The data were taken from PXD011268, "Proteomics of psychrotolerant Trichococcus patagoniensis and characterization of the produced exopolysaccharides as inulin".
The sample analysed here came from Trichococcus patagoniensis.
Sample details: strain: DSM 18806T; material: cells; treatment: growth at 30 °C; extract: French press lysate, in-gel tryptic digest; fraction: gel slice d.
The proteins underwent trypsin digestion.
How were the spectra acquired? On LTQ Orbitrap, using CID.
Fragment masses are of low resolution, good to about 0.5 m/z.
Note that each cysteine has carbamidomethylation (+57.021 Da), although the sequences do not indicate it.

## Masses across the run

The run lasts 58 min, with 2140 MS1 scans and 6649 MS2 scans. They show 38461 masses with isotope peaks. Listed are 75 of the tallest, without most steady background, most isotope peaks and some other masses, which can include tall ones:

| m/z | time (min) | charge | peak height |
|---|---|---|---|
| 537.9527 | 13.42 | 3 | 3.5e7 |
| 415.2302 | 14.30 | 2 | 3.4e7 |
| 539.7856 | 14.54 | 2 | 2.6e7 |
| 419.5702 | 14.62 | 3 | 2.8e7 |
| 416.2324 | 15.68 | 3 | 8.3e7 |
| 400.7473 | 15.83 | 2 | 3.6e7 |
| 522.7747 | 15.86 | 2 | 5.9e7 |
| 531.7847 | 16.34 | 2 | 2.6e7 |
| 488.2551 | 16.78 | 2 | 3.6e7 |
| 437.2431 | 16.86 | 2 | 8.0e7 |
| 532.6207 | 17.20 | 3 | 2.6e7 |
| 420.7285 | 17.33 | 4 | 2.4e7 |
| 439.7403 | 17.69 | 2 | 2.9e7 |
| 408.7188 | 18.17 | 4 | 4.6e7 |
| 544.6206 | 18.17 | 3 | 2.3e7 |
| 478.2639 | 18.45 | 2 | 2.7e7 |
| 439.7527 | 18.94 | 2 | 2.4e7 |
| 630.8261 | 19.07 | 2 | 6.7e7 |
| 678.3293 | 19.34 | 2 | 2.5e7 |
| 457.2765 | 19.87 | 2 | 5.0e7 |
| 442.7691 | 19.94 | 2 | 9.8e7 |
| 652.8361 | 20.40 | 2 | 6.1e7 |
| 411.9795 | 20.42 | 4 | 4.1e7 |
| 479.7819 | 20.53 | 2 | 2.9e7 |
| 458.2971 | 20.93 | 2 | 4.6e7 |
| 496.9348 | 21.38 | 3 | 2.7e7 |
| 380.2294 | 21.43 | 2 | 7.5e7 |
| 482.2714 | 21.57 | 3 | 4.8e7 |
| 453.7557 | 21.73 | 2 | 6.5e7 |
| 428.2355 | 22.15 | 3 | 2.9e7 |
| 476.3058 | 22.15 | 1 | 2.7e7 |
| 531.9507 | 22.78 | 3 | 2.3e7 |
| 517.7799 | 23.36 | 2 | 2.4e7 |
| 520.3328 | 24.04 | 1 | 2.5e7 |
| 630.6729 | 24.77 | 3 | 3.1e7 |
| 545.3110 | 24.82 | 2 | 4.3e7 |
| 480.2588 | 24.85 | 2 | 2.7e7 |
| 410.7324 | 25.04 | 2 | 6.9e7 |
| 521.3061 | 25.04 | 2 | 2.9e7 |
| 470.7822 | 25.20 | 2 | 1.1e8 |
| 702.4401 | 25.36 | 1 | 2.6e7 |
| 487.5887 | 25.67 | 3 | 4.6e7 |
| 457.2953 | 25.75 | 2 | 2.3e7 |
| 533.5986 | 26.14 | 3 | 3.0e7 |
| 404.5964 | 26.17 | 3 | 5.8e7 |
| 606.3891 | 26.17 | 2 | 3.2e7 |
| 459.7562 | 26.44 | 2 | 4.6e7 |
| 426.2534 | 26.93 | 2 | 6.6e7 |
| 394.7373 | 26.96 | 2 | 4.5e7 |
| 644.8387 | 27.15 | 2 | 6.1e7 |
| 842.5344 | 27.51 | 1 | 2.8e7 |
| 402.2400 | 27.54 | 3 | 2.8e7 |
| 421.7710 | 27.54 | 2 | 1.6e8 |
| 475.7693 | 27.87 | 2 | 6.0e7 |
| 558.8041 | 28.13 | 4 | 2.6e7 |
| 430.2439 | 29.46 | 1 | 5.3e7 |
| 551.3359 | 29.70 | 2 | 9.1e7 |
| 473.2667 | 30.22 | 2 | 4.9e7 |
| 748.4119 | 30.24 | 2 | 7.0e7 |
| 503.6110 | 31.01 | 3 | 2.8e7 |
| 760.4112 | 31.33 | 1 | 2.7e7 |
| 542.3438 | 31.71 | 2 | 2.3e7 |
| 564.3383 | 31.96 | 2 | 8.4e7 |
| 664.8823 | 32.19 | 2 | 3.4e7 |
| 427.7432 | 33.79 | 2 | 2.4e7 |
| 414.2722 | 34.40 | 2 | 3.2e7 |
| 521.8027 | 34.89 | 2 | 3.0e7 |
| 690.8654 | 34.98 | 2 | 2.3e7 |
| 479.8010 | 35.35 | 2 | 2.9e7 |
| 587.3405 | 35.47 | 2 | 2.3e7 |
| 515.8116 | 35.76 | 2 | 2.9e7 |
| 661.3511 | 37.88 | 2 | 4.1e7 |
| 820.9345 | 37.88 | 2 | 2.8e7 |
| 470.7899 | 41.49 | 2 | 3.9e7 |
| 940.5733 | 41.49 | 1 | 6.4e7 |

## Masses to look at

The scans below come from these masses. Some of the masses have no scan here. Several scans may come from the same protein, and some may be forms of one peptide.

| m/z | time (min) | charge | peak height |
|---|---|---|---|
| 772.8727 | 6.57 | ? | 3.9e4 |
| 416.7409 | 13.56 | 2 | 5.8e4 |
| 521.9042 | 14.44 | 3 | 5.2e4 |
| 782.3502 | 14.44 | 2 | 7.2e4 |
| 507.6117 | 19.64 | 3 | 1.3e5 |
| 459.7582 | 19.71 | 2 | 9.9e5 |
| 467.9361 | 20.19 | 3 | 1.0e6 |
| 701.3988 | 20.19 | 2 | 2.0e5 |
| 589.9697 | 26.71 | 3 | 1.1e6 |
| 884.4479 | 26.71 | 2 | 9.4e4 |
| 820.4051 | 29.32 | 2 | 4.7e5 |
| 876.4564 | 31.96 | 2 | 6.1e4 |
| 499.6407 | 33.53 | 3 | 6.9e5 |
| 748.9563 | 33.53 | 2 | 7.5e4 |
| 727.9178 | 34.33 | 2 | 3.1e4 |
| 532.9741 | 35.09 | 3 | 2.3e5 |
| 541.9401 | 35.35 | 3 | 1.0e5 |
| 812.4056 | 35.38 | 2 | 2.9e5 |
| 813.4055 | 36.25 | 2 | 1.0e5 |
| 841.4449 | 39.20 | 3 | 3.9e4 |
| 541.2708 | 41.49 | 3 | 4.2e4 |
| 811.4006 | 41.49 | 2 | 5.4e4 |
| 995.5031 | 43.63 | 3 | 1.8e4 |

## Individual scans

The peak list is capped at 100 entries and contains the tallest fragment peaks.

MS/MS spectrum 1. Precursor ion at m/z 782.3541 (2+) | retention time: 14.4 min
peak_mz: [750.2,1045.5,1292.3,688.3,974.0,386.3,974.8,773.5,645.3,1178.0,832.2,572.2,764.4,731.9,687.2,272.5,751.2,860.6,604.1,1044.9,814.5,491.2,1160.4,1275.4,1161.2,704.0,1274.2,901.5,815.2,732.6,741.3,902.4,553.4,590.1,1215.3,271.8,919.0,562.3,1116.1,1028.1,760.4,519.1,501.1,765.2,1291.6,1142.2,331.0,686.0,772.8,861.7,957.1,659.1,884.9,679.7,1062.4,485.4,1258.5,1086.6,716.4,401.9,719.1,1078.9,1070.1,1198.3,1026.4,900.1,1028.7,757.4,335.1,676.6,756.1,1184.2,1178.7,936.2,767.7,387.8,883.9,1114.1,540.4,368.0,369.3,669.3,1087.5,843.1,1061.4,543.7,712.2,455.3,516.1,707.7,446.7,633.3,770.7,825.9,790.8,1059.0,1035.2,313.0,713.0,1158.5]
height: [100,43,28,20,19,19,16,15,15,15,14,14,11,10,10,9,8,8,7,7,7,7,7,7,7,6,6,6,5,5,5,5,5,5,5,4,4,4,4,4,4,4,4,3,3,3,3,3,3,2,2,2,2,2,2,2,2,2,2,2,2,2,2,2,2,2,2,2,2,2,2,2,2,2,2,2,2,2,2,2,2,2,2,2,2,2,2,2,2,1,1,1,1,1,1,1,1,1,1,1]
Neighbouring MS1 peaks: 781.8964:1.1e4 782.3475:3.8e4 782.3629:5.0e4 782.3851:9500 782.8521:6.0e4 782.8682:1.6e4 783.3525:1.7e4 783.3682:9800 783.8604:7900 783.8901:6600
Assignments:
386.3  y3 +NPR
485.4  y4 +V
645.3  y5 +C
860.6  y7 +QS
1045.5  y9 +AN
688.3  y12^2+ +CGI
731.9  y13^2+ +S
519.1  b5
590.1  b6 +A
832.2  b8 +NQ
1292.3  b12
331.0  b3-H2O
501.1  b5-H2O
572.2  b6-H2O
687.2  b7-NH3
901.5  b9-H2O
1062.4  b10-NH3
1160.4  b11-H2O
1275.4  b12-NH3
491.2  a5
562.3  a6
773.5  precursor-H2O^2+
861.7  y7 isotope
Sequences that fit:
1. TSCGIANQSCVNPR, probability 99%

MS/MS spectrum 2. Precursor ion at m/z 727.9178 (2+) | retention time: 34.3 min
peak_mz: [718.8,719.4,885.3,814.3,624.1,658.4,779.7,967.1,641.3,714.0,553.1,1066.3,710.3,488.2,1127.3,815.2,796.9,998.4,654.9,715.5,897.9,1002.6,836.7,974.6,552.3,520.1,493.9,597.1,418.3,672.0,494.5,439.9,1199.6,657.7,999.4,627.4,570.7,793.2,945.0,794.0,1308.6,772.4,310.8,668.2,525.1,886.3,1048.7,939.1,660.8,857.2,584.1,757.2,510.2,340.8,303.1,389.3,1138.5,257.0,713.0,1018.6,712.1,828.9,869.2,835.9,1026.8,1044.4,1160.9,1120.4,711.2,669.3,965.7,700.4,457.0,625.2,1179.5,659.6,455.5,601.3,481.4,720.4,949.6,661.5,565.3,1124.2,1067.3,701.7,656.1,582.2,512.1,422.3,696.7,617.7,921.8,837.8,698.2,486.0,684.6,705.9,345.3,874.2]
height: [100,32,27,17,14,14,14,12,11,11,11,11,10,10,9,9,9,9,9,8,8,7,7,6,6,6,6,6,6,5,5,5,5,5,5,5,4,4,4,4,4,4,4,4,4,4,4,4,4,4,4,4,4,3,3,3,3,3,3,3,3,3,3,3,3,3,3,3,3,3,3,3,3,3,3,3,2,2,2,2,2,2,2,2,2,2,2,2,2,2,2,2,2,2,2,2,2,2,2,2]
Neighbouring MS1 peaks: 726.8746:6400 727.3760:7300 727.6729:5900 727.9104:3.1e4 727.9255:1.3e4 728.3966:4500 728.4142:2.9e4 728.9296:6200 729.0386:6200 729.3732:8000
Assignments:
488.2  y4
601.3  y5 +I
658.4  y6 +G
757.2  y7 +V
814.3  y8 +G
885.3  y9 +A
998.4  y10 +I
1127.3  y11 +E
257.0  b3 +QAG
457.0  b5 +AE
698.2  b8 +IAG
796.9  b9 +V
967.1  b11 +GI
1066.3  b12 +V
1179.5  b13 +I
584.1  y5-NH3
439.9  b5-NH3
553.1  b6-NH3
624.1  b7-NH3
641.3  b7 or y6-NH3
718.8  precursor-H2O^2+
625.2  b7-NH3 isotope
659.6  y6 isotope
815.2  y8 isotope
886.3  y9 isotope
999.4  y10 isotope
1067.3  b12 isotope
Sequences that fit:
1. QAGAEIAGVGIVIEK, probability 99%

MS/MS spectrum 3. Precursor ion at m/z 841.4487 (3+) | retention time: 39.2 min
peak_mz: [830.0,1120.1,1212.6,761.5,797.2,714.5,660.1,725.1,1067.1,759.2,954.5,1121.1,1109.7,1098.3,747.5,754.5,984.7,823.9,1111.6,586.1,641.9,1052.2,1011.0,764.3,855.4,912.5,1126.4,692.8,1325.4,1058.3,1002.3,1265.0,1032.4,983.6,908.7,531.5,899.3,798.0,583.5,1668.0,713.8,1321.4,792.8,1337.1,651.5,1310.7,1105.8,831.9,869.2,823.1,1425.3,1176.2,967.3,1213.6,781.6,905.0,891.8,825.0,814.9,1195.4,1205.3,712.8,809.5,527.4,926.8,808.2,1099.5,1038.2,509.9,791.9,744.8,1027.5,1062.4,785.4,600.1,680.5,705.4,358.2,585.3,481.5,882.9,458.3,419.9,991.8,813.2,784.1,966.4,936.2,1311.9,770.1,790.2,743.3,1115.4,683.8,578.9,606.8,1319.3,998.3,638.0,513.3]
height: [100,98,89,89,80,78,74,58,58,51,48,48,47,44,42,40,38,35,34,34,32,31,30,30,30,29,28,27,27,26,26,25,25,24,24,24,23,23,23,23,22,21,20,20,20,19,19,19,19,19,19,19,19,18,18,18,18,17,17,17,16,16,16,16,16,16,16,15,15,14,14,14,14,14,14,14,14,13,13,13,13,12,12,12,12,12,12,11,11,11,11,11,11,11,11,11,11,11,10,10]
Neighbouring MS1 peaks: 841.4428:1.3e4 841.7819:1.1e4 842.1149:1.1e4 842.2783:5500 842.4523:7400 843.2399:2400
Assignments:
714.5  y6
984.7  y9 +GNV
1212.6  y11 +NN
606.8  y11^2+
899.3  y16^2+
1120.1  y20^2+
725.1  b7
1310.7  b12
770.1  b14^2+ +NN
855.4  b16^2+ +GN
905.0  b17^2+ +V
966.4  y9-H2O
712.8  b13^2+ or y13^2+
1098.3  b10 or y10
1213.6  y11 isotope
Sequences that fit:
1. PGEPESKPEFVLNNGNVNNLLLK, probability 99%

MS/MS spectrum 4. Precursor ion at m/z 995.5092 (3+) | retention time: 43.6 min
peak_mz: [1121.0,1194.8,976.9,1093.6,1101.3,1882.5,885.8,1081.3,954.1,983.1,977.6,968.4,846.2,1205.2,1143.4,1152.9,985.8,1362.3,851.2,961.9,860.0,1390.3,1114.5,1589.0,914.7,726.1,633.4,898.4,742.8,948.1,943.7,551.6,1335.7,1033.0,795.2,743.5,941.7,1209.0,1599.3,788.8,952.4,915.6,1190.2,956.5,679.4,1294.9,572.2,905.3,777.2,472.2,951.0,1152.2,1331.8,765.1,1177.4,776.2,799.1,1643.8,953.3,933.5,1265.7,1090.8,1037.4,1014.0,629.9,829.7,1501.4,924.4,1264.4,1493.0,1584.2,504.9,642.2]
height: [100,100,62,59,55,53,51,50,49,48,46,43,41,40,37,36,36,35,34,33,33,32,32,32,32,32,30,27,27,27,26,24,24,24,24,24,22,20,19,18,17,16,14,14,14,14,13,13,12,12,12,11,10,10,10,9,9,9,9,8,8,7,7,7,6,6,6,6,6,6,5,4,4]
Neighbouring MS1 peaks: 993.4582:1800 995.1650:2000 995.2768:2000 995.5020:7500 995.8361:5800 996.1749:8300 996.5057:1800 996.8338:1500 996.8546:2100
Assignments:
642.2  y6
1101.3  y10
1264.4  y11 +Y
795.2  y14^2+ +PEV
860.0  y15^2+ +E
952.4  y17^2+ +IA
1121.0  y21^2+
629.9  b6
968.4  b10
1081.3  b11 +I
1265.7  b13 +IA
941.7  b18^2+
1362.3  b26^2+
1177.4  y22^2+ or b12-NH3
Sequences that fit:
1. SGENEILPGAIIAEPEVYPSM[Oxidation]QPGDIIK as its M+1 isotope, probability 85%
2. anything else, probability 15%

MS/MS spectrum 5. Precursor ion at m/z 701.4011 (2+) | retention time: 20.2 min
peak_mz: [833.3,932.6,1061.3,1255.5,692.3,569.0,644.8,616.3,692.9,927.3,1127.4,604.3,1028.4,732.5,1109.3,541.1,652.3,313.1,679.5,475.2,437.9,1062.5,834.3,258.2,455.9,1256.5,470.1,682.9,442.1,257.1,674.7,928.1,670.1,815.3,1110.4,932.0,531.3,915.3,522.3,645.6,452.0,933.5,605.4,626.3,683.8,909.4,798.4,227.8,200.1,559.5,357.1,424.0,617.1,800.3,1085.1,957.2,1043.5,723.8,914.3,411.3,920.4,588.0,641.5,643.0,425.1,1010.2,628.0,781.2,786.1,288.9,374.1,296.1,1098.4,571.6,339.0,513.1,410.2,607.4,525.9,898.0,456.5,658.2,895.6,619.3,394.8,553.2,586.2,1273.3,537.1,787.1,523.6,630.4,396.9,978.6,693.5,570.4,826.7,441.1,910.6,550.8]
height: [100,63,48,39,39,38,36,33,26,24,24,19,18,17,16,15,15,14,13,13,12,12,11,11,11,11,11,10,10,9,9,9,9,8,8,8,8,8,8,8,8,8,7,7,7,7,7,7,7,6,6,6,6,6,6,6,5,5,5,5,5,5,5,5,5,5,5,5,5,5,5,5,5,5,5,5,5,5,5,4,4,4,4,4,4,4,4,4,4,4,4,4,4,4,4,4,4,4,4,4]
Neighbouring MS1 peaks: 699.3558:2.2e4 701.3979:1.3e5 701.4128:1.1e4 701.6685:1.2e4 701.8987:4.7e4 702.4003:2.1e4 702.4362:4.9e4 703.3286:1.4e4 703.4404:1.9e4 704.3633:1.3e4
Assignments:
374.1  y3 +VQK
475.2  y4 +T
604.3  y5 +E
732.5  y6 +K
833.3  y7 +T
932.6  y8 +V
1061.3  y9 +E
616.3  y11^2+ +GL
644.8  y12^2+ +G
470.1  b5
569.0  b6 +V
670.1  b7 +T
798.4  b8 +K
927.3  b9 +E
1028.4  b10 +T
1127.4  b11 +V
1255.5  b12 +Q
257.1  y2-H2O
357.1  y3-NH3
586.2  y5-H2O
815.3  y7-H2O
915.3  y8-NH3
1043.5  y9-H2O
452.0  b5-H2O
652.3  b7-H2O
781.2  b8-NH3
909.4  b9-H2O
1109.3  b11-H2O
200.1  a3
313.1  a4
442.1  a5
692.3  precursor-H2O^2+
605.4  y5 isotope
834.3  y7 isotope
910.6  b9-H2O isotope
928.1  b9 isotope
933.5  y8 isotope
1062.5  y9 isotope
1256.5  b12 isotope
Sequences that fit:
1. LGGLEVTKETVQK, probability 99%

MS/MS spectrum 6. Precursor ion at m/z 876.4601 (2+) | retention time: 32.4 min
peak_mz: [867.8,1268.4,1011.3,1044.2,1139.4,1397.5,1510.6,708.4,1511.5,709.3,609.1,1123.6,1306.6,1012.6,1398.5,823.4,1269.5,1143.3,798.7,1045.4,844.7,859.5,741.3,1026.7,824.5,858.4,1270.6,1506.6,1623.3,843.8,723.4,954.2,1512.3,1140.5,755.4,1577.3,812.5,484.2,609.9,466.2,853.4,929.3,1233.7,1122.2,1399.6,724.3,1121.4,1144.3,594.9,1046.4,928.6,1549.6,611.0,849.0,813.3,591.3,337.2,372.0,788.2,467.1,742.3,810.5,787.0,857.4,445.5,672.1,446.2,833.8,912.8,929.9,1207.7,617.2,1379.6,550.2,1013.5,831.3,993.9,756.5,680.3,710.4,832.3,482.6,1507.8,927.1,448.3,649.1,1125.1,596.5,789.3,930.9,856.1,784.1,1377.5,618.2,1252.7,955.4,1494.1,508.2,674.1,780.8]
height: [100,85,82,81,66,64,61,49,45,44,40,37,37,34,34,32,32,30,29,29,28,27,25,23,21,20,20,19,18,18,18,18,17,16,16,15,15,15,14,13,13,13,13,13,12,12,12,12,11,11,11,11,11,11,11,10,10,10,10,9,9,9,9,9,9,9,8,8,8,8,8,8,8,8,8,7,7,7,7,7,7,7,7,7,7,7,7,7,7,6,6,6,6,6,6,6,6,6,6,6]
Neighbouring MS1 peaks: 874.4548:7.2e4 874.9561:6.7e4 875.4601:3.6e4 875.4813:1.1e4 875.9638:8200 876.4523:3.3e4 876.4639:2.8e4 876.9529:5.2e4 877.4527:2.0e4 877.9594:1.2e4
Assignments:
446.2  y4
609.1  y5 +Y
708.4  y6 +V
823.4  y7 +D
954.2  y8 +M
1011.3  y9 +G
1139.4  y10 +Q
1268.4  y11 +E
1397.5  y12 +E
1510.6  y13 +L
812.5  y14^2+ +I
484.2  b4
741.3  b6 +EQ
929.3  b8 +GM
1044.2  b9 +D
1143.3  b10 +V
1306.6  b11 +Y
1506.6  b13 +SL
591.3  y5-H2O
1121.4  y10-H2O
1379.6  y12-H2O
337.2  b3-H2O
466.2  b4-H2O
723.4  b6-H2O
867.8  precursor-H2O^2+
742.3  b6 isotope
824.5  y7 isotope
955.4  y8 isotope
1140.5  y10 isotope
1144.3  b10 isotope
1269.5  y11 isotope
1398.5  y12 isotope
1511.5  y13 isotope
Sequences that fit:
1. KILEEQGMDVYSLAR, probability 99%

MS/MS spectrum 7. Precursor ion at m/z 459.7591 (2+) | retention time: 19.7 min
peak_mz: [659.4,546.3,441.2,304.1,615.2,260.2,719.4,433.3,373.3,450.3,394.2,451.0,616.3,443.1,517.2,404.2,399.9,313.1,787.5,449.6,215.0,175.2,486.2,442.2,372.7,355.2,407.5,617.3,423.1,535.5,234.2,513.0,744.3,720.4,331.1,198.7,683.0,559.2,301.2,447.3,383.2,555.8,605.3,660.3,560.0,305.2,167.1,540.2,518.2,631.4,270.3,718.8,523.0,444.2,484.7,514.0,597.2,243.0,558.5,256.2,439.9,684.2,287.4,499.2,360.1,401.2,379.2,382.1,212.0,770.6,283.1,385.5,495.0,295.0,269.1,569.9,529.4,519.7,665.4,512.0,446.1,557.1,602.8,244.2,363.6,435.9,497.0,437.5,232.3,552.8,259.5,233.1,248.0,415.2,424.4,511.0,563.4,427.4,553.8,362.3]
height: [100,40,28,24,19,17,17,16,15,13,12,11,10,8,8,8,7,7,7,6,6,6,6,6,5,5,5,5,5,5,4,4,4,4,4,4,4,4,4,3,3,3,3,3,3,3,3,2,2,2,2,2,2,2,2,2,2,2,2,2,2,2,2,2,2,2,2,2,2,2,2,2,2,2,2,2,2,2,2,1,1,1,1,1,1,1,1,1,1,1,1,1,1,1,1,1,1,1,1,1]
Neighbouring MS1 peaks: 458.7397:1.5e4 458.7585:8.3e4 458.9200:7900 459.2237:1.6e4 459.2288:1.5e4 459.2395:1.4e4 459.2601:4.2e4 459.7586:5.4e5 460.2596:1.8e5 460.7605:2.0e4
Assignments:
175.2  y1 +R
304.1  y2 +E
433.3  y3 +E
546.3  y4 +L
659.4  y5 +L
787.5  y6 +K
394.2  y6^2+
260.2  b2 +MK
373.3  b3 +L
486.2  b4 +L
615.2  b5 +E
744.3  b6 +E
243.0  b2-NH3
355.2  b3-H2O
451.0  precursor-H2O^2+
616.3  b5 isotope
660.3  y5 isotope
Sequences that fit:
1. MKLLEER, probability 99%

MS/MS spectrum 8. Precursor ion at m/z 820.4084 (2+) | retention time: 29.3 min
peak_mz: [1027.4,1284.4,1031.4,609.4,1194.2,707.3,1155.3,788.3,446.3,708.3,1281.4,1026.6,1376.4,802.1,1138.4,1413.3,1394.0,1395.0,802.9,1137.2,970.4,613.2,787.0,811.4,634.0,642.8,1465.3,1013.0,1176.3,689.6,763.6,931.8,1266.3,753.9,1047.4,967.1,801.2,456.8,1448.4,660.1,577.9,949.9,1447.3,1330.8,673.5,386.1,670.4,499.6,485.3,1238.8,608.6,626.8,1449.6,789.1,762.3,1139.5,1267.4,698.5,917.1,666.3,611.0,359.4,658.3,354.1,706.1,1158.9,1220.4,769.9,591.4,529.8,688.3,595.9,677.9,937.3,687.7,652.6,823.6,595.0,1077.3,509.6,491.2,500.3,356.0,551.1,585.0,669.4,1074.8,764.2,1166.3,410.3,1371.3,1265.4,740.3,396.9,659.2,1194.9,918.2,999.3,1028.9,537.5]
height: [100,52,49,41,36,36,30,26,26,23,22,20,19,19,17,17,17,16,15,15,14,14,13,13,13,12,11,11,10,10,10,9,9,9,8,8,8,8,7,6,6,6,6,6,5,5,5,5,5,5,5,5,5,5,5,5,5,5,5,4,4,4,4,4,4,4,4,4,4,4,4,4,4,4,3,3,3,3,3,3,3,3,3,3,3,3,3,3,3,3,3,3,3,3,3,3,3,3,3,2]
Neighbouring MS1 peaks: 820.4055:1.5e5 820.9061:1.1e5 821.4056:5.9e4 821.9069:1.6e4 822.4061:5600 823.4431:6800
Against scan 6, this peptide measures about 112.10 Da lighter. Recurring here: that scan's y4 and y5. Moved by the same mass: that scan's b10 to 1031.4 (b9 here), b11 to 1194.2 (b10 here), y10 to 1027.4 (y9 here).
Assignments:
446.3  y4
609.4  y5 +Y
970.4  y8 +M[Oxidation]DV
1027.4  y9 +G
1155.3  y10 +Q
1284.4  y11 +E
642.8  y11^2+
1413.3  y12 +E
707.3  y12^2+
356.0  b3 +ILE
485.3  b4 +E
613.2  b5 +Q
670.4  b6 +G
1031.4  b9 +M[Oxidation]DV
1194.2  b10 +Y
1281.4  b11 +S
1138.4  y10-NH3
1176.3  b10-H2O
1376.4  b12-H2O
811.4  precursor-H2O^2+
1139.5  y10-NH3 isotope
Sequences that fit:
1. ILEEQGM[Oxidation]DVYSLAR, probability 99%

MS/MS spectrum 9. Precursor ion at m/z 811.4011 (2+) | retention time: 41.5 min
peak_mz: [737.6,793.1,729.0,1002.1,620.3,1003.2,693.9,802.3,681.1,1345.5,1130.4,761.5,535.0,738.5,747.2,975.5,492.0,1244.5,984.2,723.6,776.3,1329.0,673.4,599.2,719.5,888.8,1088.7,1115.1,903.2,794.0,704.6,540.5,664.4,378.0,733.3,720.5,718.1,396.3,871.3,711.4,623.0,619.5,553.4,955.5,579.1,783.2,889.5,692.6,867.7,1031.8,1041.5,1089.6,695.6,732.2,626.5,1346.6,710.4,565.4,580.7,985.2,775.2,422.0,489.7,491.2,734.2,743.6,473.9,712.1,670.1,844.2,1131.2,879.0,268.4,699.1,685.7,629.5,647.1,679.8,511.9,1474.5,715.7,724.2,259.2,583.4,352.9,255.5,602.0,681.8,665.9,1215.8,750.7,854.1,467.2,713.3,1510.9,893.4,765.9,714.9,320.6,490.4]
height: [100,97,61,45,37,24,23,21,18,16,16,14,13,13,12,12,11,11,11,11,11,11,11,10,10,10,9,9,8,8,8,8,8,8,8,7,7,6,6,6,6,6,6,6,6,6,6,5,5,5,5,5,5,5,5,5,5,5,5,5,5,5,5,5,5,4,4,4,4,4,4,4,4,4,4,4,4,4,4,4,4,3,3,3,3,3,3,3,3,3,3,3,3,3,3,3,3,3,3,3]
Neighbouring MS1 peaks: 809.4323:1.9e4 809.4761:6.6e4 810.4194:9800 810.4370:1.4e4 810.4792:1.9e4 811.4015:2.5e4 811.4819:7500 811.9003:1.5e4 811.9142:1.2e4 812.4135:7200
Assignments:
378.0  y3 +TEE
492.0  y4 +N
620.3  y5 +K
733.3  y6 +L
975.5  y8 +EL
647.1  b6
776.3  b7 +E
889.5  b8 +L
1002.1  b9 +L
1130.4  b10 +K
1244.5  b11 +N
1345.5  b12 +T
673.4  b12^2+
1474.5  b13 +E
737.6  b13^2+
602.0  y5-H2O
871.3  b8-H2O
984.2  b9-H2O
729.0  b13-H2O^2+
802.3  precursor-H2O^2+
734.2  y6 isotope
985.2  b9-H2O isotope
1003.2  b9 isotope
1346.6  b12 isotope
Sequences that fit:
1. SAEM[Oxidation]VIELLKNTEE, probability 99%

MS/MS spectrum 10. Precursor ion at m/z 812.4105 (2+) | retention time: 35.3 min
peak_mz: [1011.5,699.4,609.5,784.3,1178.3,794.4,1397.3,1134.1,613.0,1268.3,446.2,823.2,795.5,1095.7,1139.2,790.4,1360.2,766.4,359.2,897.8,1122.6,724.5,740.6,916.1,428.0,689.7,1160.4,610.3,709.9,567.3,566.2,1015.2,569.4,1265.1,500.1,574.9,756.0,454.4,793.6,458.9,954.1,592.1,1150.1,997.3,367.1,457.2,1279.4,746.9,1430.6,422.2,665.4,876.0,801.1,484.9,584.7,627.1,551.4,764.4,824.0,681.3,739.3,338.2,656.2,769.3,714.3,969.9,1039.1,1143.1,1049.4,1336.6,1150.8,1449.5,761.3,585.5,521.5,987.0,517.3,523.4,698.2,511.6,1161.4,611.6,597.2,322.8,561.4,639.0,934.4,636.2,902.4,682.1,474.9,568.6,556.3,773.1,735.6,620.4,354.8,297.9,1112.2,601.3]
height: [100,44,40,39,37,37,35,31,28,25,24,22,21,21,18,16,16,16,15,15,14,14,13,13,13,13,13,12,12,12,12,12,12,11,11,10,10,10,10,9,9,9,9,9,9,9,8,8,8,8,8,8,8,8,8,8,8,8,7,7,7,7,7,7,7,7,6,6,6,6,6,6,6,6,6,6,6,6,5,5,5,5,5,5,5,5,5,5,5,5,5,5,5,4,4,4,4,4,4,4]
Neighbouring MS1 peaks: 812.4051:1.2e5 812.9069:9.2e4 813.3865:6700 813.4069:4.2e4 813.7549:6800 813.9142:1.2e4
Compared with scan 8, this peptide measures about 16.00 Da lighter. The peaks in common include scan 8's b4, b5, y4 and y5. Moved by the same mass: that scan's b9 to 1015.2, b10 to 1178.3, y8 to 954.1, y9 to 1011.5, y10 to 1139.2.
Assignments:
359.2  y3 +LAR
446.2  y4 +S
609.5  y5 +Y
823.2  y7 +DV
954.1  y8 +M
1011.5  y9 +G
1139.2  y10 +Q
1268.3  y11 +E
1397.3  y12 +E
699.4  y12^2+
484.9  b4
613.0  b5 +Q
801.1  b7 +GM
916.1  b8 +D
1015.2  b9 +V
1178.3  b10 +Y
1449.5  b13 +SLA
428.0  y4-H2O
592.1  y5-NH3
997.3  b9-H2O
1160.4  b10-H2O
610.3  y5 isotope
824.0  y7 isotope
Sequences that fit:
1. ILEEQGMDVYSLAR, probability 99%

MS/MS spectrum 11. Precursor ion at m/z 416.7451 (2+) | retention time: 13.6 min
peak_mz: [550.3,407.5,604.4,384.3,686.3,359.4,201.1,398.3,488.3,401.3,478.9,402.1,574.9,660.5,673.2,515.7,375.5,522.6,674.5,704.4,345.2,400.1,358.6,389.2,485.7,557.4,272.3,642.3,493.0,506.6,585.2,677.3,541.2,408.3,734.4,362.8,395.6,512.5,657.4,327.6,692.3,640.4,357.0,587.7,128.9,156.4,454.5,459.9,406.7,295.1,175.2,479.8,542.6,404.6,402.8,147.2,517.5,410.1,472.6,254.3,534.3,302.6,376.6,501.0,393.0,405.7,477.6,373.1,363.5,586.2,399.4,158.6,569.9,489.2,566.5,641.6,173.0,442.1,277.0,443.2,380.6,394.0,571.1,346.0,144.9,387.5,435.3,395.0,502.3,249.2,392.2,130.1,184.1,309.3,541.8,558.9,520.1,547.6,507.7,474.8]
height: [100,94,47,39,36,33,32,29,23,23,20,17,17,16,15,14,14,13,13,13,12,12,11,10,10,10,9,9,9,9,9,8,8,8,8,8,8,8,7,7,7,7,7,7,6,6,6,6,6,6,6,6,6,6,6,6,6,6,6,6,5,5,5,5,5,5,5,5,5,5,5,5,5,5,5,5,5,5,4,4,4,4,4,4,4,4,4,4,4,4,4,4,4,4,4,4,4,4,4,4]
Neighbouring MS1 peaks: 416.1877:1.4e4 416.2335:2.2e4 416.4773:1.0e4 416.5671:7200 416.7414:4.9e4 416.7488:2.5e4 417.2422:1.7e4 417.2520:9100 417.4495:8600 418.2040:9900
Assignments: nothing assigned
Sequences that fit: unassigned

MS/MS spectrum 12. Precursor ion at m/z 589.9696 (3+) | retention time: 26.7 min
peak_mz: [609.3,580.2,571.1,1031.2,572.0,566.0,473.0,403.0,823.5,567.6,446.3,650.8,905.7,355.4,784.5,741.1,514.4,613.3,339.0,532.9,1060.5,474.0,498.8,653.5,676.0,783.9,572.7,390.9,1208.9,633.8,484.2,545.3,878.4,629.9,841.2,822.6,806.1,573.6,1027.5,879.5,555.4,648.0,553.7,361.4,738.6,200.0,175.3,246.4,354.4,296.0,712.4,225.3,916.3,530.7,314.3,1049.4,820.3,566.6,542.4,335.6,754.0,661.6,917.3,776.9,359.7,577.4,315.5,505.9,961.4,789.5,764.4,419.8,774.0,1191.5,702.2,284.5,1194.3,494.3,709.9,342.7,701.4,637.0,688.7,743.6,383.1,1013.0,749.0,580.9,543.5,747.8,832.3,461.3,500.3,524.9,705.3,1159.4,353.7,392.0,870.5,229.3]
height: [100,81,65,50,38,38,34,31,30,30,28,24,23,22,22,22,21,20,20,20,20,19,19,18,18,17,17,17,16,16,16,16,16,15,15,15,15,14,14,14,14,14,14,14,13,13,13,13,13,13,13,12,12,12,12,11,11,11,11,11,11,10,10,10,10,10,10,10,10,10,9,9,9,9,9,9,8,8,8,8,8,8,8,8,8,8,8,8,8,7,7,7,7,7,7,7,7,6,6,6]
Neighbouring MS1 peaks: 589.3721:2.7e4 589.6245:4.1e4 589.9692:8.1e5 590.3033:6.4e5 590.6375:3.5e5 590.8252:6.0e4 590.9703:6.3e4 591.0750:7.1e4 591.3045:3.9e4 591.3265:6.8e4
Compared with scan 6, this peptide measures about 15.98 Da heavier. The peaks in common include scan 6's b4, y4, y5 and y7. Shifted by that mass, divided by the ion's charge: scan 6's b9 to 1060.5, b10 to 1159.4, y9 to 1027.5, y14^2+ to 820.3.
Assignments:
175.3  y1 +R
246.4  y2 +A
446.3  y4 +SL
609.3  y5 +Y
823.5  y7 +DV
1027.5  y9 +GM[Oxidation]
514.4  y9^2+
820.3  y14^2+
355.4  b3 +KIL
484.2  b4 +E
613.3  b5 +E
473.0  b8^2+ +QGM[Oxidation]
1060.5  b9 +D
530.7  b9^2+
1159.4  b10 +V
580.2  b10^2+
705.3  b12^2+ +YS
229.3  y2-NH3
Sequences that fit:
1. KILEEQGM[Oxidation]DVYSLAR, probability 99%

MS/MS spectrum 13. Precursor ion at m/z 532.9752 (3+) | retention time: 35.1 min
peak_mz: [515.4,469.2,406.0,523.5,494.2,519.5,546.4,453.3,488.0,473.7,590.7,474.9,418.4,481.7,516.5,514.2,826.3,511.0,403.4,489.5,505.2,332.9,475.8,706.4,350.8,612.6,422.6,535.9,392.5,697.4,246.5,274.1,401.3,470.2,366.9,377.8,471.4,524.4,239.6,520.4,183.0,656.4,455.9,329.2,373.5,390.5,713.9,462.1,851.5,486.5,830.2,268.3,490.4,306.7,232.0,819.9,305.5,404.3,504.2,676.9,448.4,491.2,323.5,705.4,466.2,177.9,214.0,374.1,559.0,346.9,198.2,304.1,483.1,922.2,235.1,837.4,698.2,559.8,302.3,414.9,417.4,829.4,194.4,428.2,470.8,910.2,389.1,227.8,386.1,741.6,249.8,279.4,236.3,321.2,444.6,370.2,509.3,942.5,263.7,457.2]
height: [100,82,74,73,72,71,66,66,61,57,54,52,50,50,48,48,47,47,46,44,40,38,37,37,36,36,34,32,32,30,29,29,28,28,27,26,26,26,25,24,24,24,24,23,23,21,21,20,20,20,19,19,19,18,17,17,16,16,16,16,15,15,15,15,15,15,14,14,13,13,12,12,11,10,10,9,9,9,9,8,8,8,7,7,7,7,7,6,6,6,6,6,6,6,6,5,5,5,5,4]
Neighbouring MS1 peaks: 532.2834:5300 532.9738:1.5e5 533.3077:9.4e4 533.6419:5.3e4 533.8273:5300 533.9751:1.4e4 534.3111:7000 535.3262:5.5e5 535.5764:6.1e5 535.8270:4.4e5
Assignments: nothing assigned
Sequences that fit: none found

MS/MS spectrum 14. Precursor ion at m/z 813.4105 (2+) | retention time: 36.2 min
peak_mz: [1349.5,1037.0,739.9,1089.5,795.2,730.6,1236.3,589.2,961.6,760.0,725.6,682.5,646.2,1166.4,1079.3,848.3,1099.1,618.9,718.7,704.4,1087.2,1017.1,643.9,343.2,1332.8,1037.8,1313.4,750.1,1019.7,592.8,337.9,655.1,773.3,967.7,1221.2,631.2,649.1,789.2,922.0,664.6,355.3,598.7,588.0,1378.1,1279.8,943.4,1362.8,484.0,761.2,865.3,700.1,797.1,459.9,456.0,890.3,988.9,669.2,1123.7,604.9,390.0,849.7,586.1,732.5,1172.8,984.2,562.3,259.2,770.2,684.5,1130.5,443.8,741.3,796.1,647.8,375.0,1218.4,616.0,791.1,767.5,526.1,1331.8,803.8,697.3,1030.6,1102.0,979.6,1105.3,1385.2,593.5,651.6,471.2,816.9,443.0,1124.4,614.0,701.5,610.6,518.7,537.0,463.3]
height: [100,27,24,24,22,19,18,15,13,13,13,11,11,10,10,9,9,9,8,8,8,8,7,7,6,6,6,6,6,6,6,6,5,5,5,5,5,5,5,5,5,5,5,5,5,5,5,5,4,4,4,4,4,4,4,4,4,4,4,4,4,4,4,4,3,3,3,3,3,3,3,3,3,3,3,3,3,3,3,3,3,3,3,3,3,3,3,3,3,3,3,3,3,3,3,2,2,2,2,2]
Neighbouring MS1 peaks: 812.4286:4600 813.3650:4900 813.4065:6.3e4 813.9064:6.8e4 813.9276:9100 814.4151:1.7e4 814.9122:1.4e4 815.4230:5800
Assignments:
390.0  y3 +IEE
537.0  y4 +F
865.3  y7 +TVQ
1166.4  y10 +EN[Deamidated]G
589.2  b5
704.4  b6 +N[Deamidated]
761.2  b7 +G
961.6  b9 +TV
1089.5  b10 +Q
1236.3  b11 +F
618.9  b11^2+
1349.5  b12 +I
739.9  b13^2+ +E
848.3  y7-NH3
943.4  b9-H2O
Sequences that fit:
1. IKAFEN[Deamidated]GTVQFIEE, probability 98%

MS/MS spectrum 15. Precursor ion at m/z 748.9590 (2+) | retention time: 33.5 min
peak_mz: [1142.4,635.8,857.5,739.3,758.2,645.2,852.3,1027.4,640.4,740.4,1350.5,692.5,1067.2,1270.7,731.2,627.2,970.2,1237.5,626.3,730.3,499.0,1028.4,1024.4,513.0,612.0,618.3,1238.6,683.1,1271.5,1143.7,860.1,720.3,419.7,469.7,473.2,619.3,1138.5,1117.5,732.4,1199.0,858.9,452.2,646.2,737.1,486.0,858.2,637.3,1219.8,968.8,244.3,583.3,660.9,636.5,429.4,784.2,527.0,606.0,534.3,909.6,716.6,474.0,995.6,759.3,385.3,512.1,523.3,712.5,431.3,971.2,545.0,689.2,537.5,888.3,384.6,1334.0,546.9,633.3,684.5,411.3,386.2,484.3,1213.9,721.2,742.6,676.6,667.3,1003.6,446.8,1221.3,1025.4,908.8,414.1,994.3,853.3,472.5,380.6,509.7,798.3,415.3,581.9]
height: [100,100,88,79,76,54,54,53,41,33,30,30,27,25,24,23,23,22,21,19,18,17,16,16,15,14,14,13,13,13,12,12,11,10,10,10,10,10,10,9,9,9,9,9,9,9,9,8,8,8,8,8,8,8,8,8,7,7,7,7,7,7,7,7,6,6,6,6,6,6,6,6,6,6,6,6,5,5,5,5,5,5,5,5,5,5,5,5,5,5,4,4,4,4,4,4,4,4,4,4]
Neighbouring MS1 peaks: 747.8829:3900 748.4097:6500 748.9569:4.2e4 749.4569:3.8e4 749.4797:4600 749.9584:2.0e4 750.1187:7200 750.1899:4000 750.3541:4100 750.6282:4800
Assignments:
473.2  y4
645.2  y6 +GD
758.2  y7 +L
857.5  y8 +V
970.2  y9 +I
1027.4  y10 +G
1142.4  y11 +D
1270.7  y12 +K
635.8  y12^2+
692.5  y13^2+ +L
527.0  b5
640.4  b6 +I
739.3  b7 +V
852.3  b8 +L
1024.4  b10 +GD
1138.5  b11 +N
1237.5  b12 +V
1350.5  b13 +L
452.2  b4-H2O
499.0  a5
646.2  y6 isotope
740.4  b7 isotope
759.3  y7 isotope
853.3  b8 isotope
971.2  y9 isotope
1025.4  b10 isotope
1028.4  y10 isotope
1238.6  b12 isotope
1271.5  y12 isotope
Sequences that fit:
1. ILKDGIVLGDNVLK, probability 99%

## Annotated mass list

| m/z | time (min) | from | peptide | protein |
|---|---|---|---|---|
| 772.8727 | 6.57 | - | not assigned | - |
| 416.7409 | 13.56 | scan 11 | not assigned | - |
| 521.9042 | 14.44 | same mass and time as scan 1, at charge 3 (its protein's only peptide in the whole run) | TSCGIANQSCVNPR | Putative ribosomally synthesized six-cysteine peptide SCIFF (A0A2T5I8X6) (rests on one peptide) |
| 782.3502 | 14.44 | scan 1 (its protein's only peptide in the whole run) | TSCGIANQSCVNPR | Putative ribosomally synthesized six-cysteine peptide SCIFF (A0A2T5I8X6) (rests on one peptide) |
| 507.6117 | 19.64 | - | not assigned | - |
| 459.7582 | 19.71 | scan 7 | MKLLEER | xpt |
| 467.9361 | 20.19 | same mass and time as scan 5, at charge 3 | LGGLEVTKETVQK | Uncharacterized protein YehS (DUF1456 family) (A0A2T5I9Z4) |
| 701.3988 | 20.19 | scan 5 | LGGLEVTKETVQK | Uncharacterized protein YehS (DUF1456 family) (A0A2T5I9Z4) |
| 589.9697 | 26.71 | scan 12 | KILEEQGM[Oxidation]DVYSLAR | xpt |
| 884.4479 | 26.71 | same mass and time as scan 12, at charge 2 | KILEEQGM[Oxidation]DVYSLAR | xpt |
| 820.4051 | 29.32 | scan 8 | ILEEQGM[Oxidation]DVYSLAR | xpt |
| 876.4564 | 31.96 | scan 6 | KILEEQGMDVYSLAR | xpt |
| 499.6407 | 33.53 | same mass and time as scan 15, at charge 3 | ILKDGIVLGDNVLK | xpt |
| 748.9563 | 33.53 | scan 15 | ILKDGIVLGDNVLK | xpt |
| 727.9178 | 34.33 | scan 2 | QAGAEIAGVGIVIEK | xpt |
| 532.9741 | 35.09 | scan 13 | not assigned | - |
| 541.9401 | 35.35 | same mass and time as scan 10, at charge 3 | ILEEQGMDVYSLAR | xpt |
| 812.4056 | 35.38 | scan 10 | ILEEQGMDVYSLAR | xpt |
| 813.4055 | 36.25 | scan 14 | IKAFEN[Deamidated]GTVQFIEE | xpt |
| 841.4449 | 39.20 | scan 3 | PGEPESKPEFVLNNGNVNNLLLK | Uncharacterized protein YehS (DUF1456 family) (A0A2T5I9Z4) |
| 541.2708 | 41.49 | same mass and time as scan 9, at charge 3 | SAEM[Oxidation]VIELLKNTEE | mtnN |
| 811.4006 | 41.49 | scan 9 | SAEM[Oxidation]VIELLKNTEE | mtnN |
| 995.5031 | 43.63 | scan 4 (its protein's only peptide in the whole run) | SGENEILPGAIIAEPEVYPSM[Oxidation]QPGDIIK as its M+1 isotope | PTS system glucitol/sorbitol-specific IIA component (A0A2T5IJG1) (rests on one peptide) |

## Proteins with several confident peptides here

- Scans 2, 6, 7, 8, 10, 12, 14 and 15: 6 peptides of Xanthine phosphoribosyltransferase (xpt, A0A2T5IRA1). These scans cover residues 1-21, 142-156 and 163-191 of its 191 residues.
- Scans 3 and 5: 2 peptides of Uncharacterized protein YehS (DUF1456 family) (C8U37_12716, A0A2T5I9Z4). These scans cover residues 27-39 and 90-112 of its 174 residues.